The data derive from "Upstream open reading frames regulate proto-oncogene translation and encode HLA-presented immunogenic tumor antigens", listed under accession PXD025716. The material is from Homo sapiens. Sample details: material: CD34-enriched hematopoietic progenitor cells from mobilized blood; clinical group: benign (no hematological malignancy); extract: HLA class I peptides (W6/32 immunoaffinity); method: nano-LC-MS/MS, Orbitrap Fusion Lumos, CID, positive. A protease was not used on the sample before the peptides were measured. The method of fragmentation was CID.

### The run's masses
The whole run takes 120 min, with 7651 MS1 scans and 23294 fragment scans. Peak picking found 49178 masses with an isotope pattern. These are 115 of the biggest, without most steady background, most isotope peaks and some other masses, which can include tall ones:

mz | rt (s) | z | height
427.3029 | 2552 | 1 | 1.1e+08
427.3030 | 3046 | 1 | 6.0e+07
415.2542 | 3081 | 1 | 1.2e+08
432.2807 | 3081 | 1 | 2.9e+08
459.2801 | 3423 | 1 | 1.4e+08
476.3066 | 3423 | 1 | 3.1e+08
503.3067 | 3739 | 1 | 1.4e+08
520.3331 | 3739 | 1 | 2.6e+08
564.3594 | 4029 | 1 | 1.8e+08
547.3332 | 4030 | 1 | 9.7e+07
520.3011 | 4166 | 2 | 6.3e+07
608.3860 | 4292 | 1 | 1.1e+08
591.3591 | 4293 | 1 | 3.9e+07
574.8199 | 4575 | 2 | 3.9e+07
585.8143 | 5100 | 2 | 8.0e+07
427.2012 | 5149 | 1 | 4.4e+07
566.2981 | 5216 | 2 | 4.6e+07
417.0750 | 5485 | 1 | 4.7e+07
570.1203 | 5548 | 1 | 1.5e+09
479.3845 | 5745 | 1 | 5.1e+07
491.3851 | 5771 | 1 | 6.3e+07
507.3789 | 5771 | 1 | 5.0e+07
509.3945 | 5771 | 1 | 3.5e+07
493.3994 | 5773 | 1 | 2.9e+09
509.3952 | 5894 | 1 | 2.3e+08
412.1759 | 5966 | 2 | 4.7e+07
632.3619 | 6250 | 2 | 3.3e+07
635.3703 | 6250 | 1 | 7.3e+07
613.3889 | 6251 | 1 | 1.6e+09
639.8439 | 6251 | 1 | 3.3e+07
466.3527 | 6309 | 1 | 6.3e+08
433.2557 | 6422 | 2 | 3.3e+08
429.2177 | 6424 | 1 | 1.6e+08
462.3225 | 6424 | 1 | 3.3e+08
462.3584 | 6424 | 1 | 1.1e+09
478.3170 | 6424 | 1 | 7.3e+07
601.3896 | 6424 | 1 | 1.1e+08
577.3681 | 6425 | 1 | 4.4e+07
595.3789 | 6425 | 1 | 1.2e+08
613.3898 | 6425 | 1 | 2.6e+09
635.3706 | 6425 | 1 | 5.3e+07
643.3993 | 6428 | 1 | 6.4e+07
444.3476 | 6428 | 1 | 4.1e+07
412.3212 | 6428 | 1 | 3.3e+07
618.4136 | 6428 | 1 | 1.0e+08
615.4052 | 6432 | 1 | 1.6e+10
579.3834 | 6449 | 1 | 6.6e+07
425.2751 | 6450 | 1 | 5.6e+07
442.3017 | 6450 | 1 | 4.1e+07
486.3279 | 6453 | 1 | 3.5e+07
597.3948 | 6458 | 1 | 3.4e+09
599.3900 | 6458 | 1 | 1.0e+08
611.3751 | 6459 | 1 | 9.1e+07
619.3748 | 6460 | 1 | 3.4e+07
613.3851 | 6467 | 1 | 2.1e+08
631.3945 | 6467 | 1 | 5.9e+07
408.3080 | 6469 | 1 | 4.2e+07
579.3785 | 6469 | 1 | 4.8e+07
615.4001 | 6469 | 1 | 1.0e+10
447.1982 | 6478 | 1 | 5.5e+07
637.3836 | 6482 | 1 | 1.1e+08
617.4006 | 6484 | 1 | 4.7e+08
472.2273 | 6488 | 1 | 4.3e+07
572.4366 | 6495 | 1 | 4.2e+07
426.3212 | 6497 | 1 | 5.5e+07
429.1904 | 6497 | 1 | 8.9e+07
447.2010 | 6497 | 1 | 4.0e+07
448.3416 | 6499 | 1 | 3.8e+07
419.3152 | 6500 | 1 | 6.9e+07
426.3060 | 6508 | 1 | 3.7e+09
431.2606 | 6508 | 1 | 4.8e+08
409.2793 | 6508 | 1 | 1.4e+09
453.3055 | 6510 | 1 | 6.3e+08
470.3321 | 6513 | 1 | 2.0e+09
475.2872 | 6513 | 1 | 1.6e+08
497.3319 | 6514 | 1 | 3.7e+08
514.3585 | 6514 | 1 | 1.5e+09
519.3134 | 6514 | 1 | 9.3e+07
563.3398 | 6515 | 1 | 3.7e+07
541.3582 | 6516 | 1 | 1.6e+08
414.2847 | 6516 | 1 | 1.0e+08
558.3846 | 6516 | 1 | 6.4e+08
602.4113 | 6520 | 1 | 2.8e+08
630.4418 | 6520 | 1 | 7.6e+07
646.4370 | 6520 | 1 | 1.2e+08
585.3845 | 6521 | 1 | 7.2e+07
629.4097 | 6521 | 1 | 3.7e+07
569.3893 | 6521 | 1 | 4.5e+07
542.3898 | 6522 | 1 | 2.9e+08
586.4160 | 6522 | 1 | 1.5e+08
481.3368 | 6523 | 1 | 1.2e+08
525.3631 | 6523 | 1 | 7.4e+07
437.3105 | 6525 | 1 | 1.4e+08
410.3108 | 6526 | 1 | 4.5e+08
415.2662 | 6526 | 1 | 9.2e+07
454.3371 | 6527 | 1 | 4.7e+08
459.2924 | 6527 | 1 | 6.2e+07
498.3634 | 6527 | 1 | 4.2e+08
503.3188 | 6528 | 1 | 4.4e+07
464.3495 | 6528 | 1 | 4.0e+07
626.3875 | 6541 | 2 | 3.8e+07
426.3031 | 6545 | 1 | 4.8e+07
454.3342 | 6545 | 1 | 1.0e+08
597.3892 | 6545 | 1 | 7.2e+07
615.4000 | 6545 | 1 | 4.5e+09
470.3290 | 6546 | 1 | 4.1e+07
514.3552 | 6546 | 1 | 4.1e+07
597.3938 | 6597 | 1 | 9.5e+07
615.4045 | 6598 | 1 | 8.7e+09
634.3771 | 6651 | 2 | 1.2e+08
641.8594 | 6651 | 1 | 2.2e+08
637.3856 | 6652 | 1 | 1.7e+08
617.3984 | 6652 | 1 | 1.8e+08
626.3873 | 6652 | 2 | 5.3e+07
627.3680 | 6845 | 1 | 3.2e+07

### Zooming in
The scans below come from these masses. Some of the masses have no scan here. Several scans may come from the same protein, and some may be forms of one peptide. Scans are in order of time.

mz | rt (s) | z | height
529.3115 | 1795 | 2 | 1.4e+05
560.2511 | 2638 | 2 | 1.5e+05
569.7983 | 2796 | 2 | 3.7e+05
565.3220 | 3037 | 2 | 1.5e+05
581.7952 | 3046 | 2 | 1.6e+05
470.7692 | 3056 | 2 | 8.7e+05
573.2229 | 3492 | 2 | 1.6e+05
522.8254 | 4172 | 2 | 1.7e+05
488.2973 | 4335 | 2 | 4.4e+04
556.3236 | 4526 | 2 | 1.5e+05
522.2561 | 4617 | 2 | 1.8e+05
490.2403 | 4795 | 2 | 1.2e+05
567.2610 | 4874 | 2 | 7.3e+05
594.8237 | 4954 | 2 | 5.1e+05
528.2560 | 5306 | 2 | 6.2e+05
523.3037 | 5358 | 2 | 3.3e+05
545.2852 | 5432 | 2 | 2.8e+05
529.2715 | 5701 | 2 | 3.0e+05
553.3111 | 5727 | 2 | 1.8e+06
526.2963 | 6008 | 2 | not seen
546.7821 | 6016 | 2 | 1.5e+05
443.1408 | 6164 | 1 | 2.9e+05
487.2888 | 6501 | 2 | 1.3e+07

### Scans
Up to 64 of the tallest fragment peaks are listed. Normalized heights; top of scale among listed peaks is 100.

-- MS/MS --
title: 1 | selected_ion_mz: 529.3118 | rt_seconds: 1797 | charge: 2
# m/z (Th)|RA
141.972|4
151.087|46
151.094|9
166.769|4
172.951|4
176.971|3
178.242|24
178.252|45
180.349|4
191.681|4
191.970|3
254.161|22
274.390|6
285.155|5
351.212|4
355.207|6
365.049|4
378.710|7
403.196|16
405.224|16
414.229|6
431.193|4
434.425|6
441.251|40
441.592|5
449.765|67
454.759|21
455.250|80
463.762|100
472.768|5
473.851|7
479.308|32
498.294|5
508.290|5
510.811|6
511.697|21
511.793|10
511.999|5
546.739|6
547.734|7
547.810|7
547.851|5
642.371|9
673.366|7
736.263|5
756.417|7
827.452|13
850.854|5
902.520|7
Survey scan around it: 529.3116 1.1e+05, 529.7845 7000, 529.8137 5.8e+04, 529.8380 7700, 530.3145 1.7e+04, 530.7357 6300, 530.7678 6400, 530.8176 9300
Fragment assignments: [(254.161, "b2"), (285.155, "internal NAV"), (351.212, "b3"), (378.710, "b6^2"), (405.224, "b7-H2O^2"), (414.229, "b7^2"), (454.759, "b8-H2O^2"), (455.250, "b8-NH3^2"), (463.762, "b8^2"), (479.308, "b4"), (642.371, "b5"), (673.366, "internal PKYNAV"), (756.417, "b6"), (827.452, "b7")]
Suggested sequence: RPPKYNAVL (0.99)

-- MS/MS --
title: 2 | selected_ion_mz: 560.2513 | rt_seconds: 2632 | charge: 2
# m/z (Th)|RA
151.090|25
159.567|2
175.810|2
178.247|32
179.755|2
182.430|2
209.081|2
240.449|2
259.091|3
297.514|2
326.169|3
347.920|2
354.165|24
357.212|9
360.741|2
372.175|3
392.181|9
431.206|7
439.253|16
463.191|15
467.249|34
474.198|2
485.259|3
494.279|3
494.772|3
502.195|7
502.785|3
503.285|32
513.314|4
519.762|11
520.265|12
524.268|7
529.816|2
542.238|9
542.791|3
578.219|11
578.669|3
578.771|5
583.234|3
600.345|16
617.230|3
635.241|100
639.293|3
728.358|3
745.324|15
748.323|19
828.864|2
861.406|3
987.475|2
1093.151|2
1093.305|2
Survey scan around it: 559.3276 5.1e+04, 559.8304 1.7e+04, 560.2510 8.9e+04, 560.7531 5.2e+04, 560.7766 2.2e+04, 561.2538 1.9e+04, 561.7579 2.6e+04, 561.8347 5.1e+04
Fragment assignments: [(259.091, "b2"), (354.165, "b3-H2O"), (372.175, "b3"), (431.206, "y8^2"), (463.191, "y4"), (467.249, "b4-H2O"), (485.259, "b4"), (524.268, "b5-H2O"), (578.219, "y5"), (617.230, "y6-H2O"), (635.241, "y6"), (639.293, "b6-H2O"), (748.323, "y7"), (861.406, "y8")]
Suggested sequence: EELLGDGHSY (0.99)

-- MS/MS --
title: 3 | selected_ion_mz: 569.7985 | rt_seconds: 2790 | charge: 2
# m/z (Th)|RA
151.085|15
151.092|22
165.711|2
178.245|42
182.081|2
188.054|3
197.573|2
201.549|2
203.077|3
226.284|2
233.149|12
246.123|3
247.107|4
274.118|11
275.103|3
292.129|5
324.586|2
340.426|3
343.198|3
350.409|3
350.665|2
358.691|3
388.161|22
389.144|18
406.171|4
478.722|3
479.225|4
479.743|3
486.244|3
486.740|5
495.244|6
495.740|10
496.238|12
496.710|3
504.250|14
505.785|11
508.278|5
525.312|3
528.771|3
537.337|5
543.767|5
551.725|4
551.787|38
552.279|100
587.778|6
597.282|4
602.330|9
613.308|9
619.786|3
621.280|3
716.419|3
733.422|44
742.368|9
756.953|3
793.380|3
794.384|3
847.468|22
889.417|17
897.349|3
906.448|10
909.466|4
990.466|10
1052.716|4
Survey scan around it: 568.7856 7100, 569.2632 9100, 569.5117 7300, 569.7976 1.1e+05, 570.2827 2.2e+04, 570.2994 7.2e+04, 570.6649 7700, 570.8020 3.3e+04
Fragment assignments: [(233.149, "y2"), (274.118, "b2-H2O"), (275.103, "b2-NH3"), (292.129, "b2"), (343.198, "y3-H2O"), (388.161, "b3-H2O"), (389.144, "b3-NH3"), (406.171, "b3"), (495.244, "b8-H2O^2"), (495.740, "b8-NH3^2"), (496.238, "b8-NH3^2 isotope"), (504.250, "b8^2"), (508.278, "y4"), (602.330, "internal PKFQT"), (613.308, "b5-H2O"), (733.422, "y6"), (847.468, "y7"), (889.417, "b7-NH3"), (906.448, "b7"), (990.466, "b8-NH3")]
Suggested sequence: QYNPKFQTL (0.99)

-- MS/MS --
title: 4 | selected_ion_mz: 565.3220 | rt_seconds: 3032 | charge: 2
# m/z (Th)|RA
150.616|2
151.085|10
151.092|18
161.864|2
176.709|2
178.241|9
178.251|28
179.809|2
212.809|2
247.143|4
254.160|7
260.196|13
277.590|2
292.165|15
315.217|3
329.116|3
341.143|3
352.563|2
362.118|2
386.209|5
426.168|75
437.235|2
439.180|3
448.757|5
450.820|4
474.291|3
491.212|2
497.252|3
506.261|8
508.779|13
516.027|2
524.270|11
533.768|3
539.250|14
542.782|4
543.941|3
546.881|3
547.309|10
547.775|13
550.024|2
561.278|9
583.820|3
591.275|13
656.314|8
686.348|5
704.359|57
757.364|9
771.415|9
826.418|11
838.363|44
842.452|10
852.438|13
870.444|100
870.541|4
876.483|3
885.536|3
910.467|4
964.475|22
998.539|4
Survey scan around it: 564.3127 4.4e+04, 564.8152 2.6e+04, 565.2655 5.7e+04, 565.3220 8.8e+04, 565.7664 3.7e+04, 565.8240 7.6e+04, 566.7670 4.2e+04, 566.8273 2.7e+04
Fragment assignments: [(254.160, "b2"), (260.196, "y2"), (656.314, "b5"), (757.364, "b6"), (842.452, "a7"), (852.438, "b7-H2O"), (870.444, "b7"), (876.483, "y7"), (998.539, "b8")]
Suggested sequence: RPWSETIKL (0.99)
Likely co-fragmented peptide: KYPSDLPYM[Oxidation] [z=2] - b2 292.165, y2 329.116, y3 426.168, y4 539.250, b5 591.275, b6 704.359, y7 838.363, b8 964.475

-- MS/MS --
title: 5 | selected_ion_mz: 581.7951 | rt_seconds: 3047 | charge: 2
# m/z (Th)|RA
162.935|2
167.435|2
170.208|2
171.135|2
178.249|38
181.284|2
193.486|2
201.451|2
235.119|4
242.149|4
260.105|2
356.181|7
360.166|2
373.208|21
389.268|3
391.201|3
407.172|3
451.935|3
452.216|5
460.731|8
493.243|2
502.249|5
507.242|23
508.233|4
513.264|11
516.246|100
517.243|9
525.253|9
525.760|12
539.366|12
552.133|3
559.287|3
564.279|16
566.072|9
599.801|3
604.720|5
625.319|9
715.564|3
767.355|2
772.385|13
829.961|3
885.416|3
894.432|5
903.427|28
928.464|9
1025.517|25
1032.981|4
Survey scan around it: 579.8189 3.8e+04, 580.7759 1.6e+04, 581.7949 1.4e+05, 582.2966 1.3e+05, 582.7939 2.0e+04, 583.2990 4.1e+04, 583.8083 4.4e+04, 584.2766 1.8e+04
Fragment assignments: [(235.119, "b2"), (242.149, "y2-H2O"), (260.105, "internal MQ"), (373.208, "b3-H2O"), (391.201, "y3"), (407.172, "internal FMQ"), (452.216, "b7^2"), (507.242, "b8-H2O^2"), (513.264, "y8^2"), (516.246, "b8^2"), (625.319, "b5"), (772.385, "b6"), (885.416, "b7-H2O"), (903.427, "b7"), (928.464, "y7"), (1025.517, "y8")]
Suggested sequence: HPRAYFMQL (0.99)

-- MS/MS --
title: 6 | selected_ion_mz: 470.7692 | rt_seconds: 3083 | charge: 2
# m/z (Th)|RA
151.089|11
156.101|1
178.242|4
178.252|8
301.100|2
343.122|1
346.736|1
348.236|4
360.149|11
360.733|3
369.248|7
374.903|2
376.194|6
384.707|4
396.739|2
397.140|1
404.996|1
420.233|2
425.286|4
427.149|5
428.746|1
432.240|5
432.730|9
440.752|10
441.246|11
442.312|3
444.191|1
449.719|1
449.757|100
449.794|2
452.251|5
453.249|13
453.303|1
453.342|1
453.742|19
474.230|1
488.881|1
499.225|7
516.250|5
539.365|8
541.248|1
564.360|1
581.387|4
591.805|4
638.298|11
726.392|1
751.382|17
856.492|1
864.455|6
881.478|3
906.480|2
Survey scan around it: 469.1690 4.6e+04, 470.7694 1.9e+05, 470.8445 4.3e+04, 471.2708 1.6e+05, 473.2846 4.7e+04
Fragment assignments: none
Suggested sequence: unassigned

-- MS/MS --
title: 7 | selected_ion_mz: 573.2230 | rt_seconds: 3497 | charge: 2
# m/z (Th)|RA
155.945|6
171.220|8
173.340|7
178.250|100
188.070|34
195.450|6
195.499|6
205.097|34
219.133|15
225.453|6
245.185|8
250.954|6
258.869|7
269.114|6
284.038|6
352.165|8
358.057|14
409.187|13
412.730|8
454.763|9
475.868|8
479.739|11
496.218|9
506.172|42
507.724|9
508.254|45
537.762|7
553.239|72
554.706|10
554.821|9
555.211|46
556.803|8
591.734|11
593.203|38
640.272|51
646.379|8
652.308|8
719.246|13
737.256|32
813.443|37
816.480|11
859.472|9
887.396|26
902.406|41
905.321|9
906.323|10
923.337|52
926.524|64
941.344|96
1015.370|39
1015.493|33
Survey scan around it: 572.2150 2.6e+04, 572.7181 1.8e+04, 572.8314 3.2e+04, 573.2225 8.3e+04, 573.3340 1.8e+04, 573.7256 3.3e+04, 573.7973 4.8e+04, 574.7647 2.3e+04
Fragment assignments: [(205.097, "y1"), (352.165, "y2"), (409.187, "y3"), (496.218, "y4"), (506.172, "b5"), (553.239, "y5"), (593.203, "b6"), (640.272, "y6"), (719.246, "b8-H2O"), (737.256, "b8"), (923.337, "b10-H2O"), (941.344, "b10")]
Suggested sequence: SESSDSGSGFW (0.99)

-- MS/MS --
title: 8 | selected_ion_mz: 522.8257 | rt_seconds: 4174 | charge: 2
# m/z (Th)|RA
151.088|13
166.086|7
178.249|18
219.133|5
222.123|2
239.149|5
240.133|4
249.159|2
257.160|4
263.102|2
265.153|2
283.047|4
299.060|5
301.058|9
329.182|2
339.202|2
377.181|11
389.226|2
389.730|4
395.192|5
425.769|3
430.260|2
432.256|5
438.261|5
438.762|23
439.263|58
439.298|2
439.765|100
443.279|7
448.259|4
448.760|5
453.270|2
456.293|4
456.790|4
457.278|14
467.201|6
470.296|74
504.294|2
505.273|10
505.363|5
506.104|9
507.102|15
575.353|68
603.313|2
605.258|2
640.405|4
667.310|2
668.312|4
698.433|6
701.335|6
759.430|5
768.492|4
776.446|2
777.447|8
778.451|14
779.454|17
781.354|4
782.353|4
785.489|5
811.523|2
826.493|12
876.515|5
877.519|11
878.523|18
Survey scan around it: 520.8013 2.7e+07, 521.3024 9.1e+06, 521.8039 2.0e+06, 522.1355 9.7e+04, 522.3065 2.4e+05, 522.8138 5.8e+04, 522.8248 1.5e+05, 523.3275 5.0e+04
Fragment assignments: [(249.159, "a2"), (339.202, "internal PLQ"), (448.760, "b8-NH3^2"), (453.270, "y4-NH3"), (457.278, "b8^2"), (470.296, "y4"), (575.353, "b5"), (640.405, "y6"), (768.492, "y7"), (785.489, "b7")]
Suggested sequence: IYKGIPLQL (0.99)

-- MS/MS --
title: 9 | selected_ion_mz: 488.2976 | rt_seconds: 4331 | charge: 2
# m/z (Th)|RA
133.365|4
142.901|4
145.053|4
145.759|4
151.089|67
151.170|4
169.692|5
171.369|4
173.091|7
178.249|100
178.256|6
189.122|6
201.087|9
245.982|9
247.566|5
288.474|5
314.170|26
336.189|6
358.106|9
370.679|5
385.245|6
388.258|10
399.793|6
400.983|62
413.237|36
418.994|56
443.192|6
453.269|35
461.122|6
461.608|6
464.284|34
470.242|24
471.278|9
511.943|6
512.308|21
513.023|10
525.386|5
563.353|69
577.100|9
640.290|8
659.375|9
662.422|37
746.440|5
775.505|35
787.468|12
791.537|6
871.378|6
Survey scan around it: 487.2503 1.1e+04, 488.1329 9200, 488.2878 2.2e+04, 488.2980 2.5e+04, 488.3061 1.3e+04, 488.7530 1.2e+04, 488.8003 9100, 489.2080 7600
Fragment assignments: [(173.091, "a2"), (189.122, "y2"), (201.087, "b2"), (314.170, "b3"), (385.245, "a4"), (388.258, "y7^2"), (413.237, "b4"), (464.284, "y4"), (512.308, "b5"), (563.353, "y5"), (659.375, "b6"), (662.422, "y6"), (775.505, "y7"), (787.468, "b7")]
Suggested sequence: AELVVFKGL (0.99)

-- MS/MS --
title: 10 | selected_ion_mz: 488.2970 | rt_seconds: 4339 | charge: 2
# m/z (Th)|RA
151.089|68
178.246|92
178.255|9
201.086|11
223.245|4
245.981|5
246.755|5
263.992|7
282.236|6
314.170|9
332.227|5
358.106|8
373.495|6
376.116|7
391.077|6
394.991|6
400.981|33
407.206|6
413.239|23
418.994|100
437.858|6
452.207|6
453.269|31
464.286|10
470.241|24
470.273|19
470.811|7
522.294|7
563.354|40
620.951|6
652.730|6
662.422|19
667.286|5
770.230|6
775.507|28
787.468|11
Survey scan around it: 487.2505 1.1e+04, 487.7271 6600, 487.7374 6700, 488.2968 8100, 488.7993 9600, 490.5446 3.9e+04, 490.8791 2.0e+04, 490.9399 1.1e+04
Same precursor as scan 9 and at about the same time. Shared peaks include scan 9's b2, b3, b4, b7, y4, y5, y6 and y7.
Fragment assignments: [(201.086, "b2"), (314.170, "b3"), (413.239, "b4"), (464.286, "y4"), (563.354, "y5"), (662.422, "y6"), (775.507, "y7"), (787.468, "b7")]
Suggested sequence: AELVVFKGL (0.99)

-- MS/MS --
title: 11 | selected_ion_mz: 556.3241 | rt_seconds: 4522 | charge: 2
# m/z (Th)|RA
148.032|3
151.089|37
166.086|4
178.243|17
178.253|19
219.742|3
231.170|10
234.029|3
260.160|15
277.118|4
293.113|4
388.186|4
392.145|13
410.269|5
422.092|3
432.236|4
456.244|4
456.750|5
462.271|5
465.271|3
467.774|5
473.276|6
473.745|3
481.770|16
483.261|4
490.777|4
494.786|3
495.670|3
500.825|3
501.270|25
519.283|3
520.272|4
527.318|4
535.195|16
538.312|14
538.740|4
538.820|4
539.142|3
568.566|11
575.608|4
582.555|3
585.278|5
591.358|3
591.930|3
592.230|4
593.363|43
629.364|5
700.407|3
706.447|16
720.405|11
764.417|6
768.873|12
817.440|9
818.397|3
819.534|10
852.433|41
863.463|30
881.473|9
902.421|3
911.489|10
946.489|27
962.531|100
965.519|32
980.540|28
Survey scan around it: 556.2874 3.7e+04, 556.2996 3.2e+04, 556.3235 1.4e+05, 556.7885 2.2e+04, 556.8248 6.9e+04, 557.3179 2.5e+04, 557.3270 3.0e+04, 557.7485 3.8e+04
Fragment assignments: [(231.170, "y2"), (293.113, "b2"), (388.186, "b3-H2O"), (410.269, "y7^2"), (432.236, "b7-H2O^2"), (462.271, "internal KAYV"), (465.271, "y4"), (481.770, "b8-H2O^2"), (490.777, "b8^2"), (501.270, "b4-H2O"), (519.283, "b4"), (593.363, "y5"), (629.364, "b5-H2O"), (700.407, "b6-H2O"), (706.447, "y6"), (819.534, "y7"), (863.463, "b7-H2O"), (881.473, "b7"), (962.531, "b8-H2O"), (980.540, "b8")]
Suggested sequence: EYLLKAYVL (0.99)

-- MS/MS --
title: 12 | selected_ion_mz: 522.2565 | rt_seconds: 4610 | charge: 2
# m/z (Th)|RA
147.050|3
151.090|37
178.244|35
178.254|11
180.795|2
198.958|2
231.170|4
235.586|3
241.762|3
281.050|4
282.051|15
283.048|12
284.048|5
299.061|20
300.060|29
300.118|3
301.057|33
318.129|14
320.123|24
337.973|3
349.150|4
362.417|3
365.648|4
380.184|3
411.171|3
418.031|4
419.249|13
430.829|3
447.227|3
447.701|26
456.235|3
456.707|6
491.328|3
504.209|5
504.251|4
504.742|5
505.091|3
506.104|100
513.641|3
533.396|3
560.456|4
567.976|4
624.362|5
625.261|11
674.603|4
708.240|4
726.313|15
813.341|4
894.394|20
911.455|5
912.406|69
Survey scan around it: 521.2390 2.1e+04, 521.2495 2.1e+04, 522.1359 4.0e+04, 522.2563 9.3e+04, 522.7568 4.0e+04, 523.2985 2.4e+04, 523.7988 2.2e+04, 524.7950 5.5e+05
Fragment assignments: [(231.170, "y2"), (419.249, "y4"), (625.261, "b5"), (726.313, "b6"), (813.341, "b7"), (894.394, "b8-H2O"), (912.406, "b8")]
Suggested sequence: FFDTNTSVL (0.99)

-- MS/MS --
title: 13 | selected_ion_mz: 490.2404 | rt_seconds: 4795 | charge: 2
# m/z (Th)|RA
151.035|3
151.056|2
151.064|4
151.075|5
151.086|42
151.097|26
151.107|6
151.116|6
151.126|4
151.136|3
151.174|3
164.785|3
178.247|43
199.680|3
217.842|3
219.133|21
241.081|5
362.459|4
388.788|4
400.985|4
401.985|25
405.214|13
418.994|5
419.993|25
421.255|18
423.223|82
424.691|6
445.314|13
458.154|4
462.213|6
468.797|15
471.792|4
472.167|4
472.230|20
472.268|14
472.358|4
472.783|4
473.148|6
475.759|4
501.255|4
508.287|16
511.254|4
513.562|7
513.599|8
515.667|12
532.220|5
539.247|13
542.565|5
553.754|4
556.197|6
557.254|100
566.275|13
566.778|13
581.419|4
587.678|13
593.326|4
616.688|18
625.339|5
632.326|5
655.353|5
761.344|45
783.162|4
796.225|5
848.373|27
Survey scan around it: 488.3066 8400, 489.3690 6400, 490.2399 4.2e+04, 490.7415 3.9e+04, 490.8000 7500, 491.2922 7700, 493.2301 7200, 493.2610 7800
Fragment assignments: [(219.133, "y2"), (241.081, "b2-H2O"), (405.214, "y4-H2O"), (423.223, "y4"), (539.247, "b6-H2O"), (557.254, "b6"), (593.326, "y6"), (761.344, "b8"), (848.373, "b9")]
Suggested sequence: EEGAGLGFSL (0.90)

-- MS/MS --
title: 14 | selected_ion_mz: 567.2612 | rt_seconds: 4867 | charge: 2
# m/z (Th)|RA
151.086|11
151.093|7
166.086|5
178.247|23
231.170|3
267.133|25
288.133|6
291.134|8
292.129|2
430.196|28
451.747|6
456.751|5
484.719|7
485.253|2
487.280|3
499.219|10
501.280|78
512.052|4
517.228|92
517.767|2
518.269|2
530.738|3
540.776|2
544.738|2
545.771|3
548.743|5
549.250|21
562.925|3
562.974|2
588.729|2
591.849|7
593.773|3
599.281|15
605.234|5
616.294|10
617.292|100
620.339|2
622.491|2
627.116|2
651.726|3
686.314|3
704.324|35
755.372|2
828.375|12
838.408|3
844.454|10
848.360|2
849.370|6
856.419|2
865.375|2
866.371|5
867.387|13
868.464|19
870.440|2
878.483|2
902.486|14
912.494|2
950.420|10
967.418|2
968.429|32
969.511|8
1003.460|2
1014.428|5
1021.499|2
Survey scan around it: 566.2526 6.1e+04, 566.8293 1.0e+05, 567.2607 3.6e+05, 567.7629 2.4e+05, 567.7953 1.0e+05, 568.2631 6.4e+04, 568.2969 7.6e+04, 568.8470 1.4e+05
Fragment assignments: [(166.086, "y1"), (267.133, "y2"), (288.133, "b2"), (430.196, "y3"), (499.219, "y4-H2O"), (517.228, "y4"), (599.281, "b5-H2O"), (616.294, "y5"), (617.292, "b5"), (686.314, "b6-H2O"), (704.324, "b6"), (828.375, "y7-H2O"), (849.370, "b7-H2O"), (867.387, "b7"), (950.420, "b8-H2O"), (968.429, "b8")]
Suggested sequence: TWTEVSYTF (0.99)

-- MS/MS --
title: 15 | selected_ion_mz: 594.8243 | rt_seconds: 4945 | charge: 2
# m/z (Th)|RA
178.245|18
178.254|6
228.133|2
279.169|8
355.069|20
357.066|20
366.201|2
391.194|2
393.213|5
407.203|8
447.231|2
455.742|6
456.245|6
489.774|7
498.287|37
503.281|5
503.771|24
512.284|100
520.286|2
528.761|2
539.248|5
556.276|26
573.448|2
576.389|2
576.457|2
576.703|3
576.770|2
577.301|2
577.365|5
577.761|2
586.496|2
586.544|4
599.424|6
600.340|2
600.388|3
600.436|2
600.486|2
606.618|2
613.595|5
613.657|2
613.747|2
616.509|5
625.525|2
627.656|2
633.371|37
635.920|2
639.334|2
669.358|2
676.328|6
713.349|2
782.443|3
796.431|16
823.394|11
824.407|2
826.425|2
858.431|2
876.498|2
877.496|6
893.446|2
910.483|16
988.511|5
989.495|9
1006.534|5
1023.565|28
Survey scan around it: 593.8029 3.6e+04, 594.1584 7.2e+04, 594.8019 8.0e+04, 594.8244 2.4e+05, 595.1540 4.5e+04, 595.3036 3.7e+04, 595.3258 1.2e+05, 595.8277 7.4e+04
Fragment assignments: [(228.133, "internal NL"), (279.169, "y2"), (391.194, "internal IYN"), (393.213, "y3"), (407.203, "b3"), (447.231, "b7-NH3^2"), (455.742, "b7^2"), (456.245, "b7^2 isotope"), (503.281, "b8-H2O^2"), (503.771, "b8-NH3^2"), (512.284, "b8^2"), (520.286, "b4"), (539.248, "y4-NH3"), (556.276, "y4"), (633.371, "b5"), (669.358, "y5"), (782.443, "y6"), (796.431, "b6"), (893.446, "b7-NH3"), (910.483, "b7"), (1006.534, "b8-NH3"), (1023.565, "b8")]
Suggested sequence: SYRIIYNLF (0.99)
Likely co-fragmented peptide: AEFKEAFSLF [z=2] - y3 366.201, b6 676.328, y6 713.349, b7 823.394, y8 988.511

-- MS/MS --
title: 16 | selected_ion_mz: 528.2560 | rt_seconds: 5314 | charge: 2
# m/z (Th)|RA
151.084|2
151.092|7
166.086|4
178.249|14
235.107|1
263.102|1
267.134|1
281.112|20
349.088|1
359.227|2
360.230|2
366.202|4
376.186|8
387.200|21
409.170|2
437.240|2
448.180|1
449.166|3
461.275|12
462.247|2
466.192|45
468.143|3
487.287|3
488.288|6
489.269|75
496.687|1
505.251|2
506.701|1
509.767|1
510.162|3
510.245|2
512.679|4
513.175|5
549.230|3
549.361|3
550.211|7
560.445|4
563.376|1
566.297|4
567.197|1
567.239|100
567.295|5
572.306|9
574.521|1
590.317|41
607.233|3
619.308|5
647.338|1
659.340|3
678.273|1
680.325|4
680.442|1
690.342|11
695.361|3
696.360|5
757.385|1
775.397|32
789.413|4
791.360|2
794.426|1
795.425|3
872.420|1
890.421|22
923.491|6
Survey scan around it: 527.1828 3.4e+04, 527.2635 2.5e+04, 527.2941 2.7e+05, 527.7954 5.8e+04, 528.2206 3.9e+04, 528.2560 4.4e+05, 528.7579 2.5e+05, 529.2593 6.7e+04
Fragment assignments: [(166.086, "y1"), (263.102, "y2-H2O"), (281.112, "y2"), (376.186, "b3"), (409.170, "y3"), (448.180, "y4-H2O"), (449.166, "y4-NH3"), (461.275, "a4"), (466.192, "y4"), (489.269, "b4"), (549.230, "y5-H2O"), (550.211, "y5-NH3"), (567.239, "y5"), (572.306, "b5-H2O"), (590.317, "b5"), (647.338, "b6"), (680.325, "y6"), (757.385, "b7-H2O"), (775.397, "b7"), (872.420, "b8-H2O"), (890.421, "b8")]
Suggested sequence: LFDITGQDF (0.99)

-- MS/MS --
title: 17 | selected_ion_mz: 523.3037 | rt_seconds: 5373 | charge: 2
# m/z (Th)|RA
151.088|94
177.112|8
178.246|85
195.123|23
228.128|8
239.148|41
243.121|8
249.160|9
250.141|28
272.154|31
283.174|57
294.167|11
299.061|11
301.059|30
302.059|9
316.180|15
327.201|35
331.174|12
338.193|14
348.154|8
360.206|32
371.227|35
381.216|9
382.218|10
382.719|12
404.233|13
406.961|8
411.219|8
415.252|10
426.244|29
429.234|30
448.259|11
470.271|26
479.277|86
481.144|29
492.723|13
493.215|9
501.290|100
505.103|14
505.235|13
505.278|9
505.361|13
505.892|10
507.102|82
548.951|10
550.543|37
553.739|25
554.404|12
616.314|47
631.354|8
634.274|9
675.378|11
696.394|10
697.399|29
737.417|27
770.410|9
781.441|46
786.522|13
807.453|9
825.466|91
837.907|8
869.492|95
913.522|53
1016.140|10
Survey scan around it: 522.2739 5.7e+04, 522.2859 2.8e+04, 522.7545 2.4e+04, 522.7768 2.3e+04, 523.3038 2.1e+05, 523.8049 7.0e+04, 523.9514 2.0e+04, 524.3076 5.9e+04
Fragment assignments: none
Suggested sequence: unidentified

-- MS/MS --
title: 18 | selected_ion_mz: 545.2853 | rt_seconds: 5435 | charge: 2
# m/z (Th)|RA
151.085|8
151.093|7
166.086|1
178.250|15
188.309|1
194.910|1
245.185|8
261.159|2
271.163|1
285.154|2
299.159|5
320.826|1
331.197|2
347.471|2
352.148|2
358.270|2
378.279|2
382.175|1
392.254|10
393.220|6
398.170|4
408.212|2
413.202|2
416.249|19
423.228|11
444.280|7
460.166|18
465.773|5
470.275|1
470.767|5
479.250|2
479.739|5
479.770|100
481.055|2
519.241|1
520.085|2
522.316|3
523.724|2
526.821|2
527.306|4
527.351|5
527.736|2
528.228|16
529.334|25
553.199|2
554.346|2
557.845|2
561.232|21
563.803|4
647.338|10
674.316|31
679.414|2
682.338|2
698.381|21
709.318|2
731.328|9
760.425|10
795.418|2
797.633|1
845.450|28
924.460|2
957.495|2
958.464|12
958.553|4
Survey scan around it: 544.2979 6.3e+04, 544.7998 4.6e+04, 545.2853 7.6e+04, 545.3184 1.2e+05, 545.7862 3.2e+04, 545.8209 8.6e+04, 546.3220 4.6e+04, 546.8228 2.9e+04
Fragment assignments: [(245.185, "y2"), (285.154, "internal IGN"), (398.170, "b3"), (416.249, "y4"), (529.334, "y5"), (561.232, "b4"), (674.316, "b5"), (958.464, "b8")]
Suggested sequence: YYAYIGNIL (0.99)

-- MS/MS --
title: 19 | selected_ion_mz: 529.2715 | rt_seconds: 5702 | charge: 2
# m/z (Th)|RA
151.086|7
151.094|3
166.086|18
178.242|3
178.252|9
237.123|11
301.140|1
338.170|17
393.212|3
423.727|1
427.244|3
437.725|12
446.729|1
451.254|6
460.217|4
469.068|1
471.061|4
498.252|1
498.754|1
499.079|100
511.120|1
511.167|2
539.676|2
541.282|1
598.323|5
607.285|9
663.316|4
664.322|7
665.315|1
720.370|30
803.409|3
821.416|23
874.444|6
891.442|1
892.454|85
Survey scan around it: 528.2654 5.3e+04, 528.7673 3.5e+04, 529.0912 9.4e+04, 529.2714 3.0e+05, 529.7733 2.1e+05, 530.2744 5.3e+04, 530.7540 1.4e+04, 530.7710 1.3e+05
Fragment assignments: [(151.086, "b2-H2O"), (166.086, "y1"), (237.123, "y2"), (338.170, "y3"), (451.254, "y4"), (460.217, "b4"), (598.323, "y5"), (607.285, "b5"), (720.370, "b6"), (803.409, "b7-H2O"), (821.416, "b7"), (874.444, "b8-H2O"), (892.454, "b8")]
Suggested sequence: APYQFLTAF (0.99)

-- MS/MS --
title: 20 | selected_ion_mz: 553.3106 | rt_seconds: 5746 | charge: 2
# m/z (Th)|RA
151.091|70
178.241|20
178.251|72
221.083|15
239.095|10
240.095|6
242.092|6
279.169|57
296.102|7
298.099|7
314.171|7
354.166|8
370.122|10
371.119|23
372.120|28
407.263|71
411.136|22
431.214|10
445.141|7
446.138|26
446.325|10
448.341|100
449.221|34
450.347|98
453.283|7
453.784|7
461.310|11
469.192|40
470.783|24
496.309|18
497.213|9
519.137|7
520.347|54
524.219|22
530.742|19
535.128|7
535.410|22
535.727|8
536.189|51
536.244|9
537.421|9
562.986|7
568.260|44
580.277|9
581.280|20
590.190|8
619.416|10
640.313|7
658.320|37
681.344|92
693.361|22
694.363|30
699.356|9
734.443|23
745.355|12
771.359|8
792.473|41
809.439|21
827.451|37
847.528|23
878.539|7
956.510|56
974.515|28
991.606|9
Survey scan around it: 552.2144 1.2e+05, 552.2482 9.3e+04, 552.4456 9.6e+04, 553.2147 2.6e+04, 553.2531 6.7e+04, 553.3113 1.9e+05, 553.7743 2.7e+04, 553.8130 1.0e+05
Fragment assignments: [(279.169, "y2"), (354.166, "b3-H2O"), (407.263, "y3"), (469.192, "b4-H2O"), (520.347, "y4"), (568.260, "b5-H2O"), (619.416, "y5"), (681.344, "b6-H2O"), (699.356, "b6"), (734.443, "y6"), (809.439, "b7-H2O"), (827.451, "b7"), (847.528, "y7"), (956.510, "b8-H2O"), (974.515, "b8")]
Suggested sequence: EELDVLKFL (0.99)

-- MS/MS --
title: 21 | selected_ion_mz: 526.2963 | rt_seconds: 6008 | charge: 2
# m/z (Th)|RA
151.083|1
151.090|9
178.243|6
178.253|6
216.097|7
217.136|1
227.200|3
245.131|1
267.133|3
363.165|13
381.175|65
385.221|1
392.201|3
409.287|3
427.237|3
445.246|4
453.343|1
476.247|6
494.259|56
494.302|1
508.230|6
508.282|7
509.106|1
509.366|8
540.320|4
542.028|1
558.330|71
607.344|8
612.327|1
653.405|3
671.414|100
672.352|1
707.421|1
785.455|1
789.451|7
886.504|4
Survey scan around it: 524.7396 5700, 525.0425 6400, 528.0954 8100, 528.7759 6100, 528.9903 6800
Fragment assignments: [(216.097, "internal NT"), (217.136, "a2"), (245.131, "b2"), (267.133, "y2"), (363.165, "y3-H2O"), (381.175, "y3"), (427.237, "b4-H2O"), (445.246, "b4"), (476.247, "y4-H2O"), (494.259, "y4"), (540.320, "b5-H2O"), (558.330, "b5"), (607.344, "y5"), (653.405, "b6-H2O"), (671.414, "b6"), (785.455, "b7"), (789.451, "y7-H2O"), (886.504, "b8")]
Suggested sequence: LMSLIINTF (0.99)

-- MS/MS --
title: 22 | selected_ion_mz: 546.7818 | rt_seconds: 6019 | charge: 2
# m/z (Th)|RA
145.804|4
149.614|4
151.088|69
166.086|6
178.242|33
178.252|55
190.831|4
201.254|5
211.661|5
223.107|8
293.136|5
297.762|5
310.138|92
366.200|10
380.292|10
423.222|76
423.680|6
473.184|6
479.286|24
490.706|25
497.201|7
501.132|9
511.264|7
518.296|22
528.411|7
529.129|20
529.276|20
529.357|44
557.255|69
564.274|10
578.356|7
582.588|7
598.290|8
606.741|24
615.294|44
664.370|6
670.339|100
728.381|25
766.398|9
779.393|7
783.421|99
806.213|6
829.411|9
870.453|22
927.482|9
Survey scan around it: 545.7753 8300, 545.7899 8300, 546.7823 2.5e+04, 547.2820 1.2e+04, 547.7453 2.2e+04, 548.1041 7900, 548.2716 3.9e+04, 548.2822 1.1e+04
Fragment assignments: [(166.086, "y1"), (223.107, "y2"), (310.138, "y3"), (423.222, "y4"), (518.296, "y5-H2O"), (557.255, "b5"), (664.370, "y6"), (670.339, "b6"), (766.398, "b7-NH3"), (779.393, "y7"), (783.421, "b7"), (870.453, "b8"), (927.482, "b9")]
Suggested sequence: AELDQLLSGF (0.99)

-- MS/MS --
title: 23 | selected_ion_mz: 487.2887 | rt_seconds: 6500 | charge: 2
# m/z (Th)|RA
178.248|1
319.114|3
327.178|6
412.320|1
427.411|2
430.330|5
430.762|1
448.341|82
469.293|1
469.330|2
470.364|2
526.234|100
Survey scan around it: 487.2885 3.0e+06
Fragment assignments: none
Suggested sequence: none found

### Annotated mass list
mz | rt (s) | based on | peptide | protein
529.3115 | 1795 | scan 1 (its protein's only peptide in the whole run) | RPPKYNAVL | PHF21A (rests on one peptide)
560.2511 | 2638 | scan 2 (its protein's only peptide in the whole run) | EELLGDGHSY | PSMB4 (rests on one peptide)
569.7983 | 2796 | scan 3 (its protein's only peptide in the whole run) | QYNPKFQTL | GON4L (or a close relative) (rests on one peptide)
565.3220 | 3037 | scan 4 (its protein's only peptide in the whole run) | RPWSETIKL | MED1 (rests on one peptide)
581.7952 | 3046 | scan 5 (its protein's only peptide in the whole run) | HPRAYFMQL | POLR3K (rests on one peptide)
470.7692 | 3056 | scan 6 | not assigned | -
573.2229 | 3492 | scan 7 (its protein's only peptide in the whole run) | SESSDSGSGFW | IFI6 (rests on one peptide)
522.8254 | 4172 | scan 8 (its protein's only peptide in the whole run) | IYKGIPLQL | USP6NL (rests on one peptide)
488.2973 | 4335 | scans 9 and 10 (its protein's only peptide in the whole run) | AELVVFKGL | IFFO1 (or a close relative) (rests on one peptide)
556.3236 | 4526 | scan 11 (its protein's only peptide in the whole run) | EYLLKAYVL | EDEM3 (rests on one peptide)
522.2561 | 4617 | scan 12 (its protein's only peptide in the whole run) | FFDTNTSVL | CKAP5 (rests on one peptide)
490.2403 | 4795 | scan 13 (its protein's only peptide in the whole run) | EEGAGLGFSL | IL16 (rests on one peptide)
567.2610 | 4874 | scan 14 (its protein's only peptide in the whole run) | TWTEVSYTF | FBXO6 (rests on one peptide)
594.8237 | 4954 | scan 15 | SYRIIYNLF | TIPARP
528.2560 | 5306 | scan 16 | LFDITGQDF | SETX
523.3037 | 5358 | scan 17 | not assigned | -
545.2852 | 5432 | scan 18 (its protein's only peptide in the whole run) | YYAYIGNIL | CYYR1 (rests on one peptide)
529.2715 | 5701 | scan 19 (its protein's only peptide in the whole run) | APYQFLTAF | ATR (rests on one peptide)
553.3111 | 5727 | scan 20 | EELDVLKFL | TRAPPC6A
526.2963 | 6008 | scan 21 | LMSLIINTF | HSP90AB1 (or a close relative)
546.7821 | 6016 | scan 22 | AELDQLLSGF | TNS3
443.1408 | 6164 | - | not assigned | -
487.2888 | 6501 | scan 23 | not assigned | -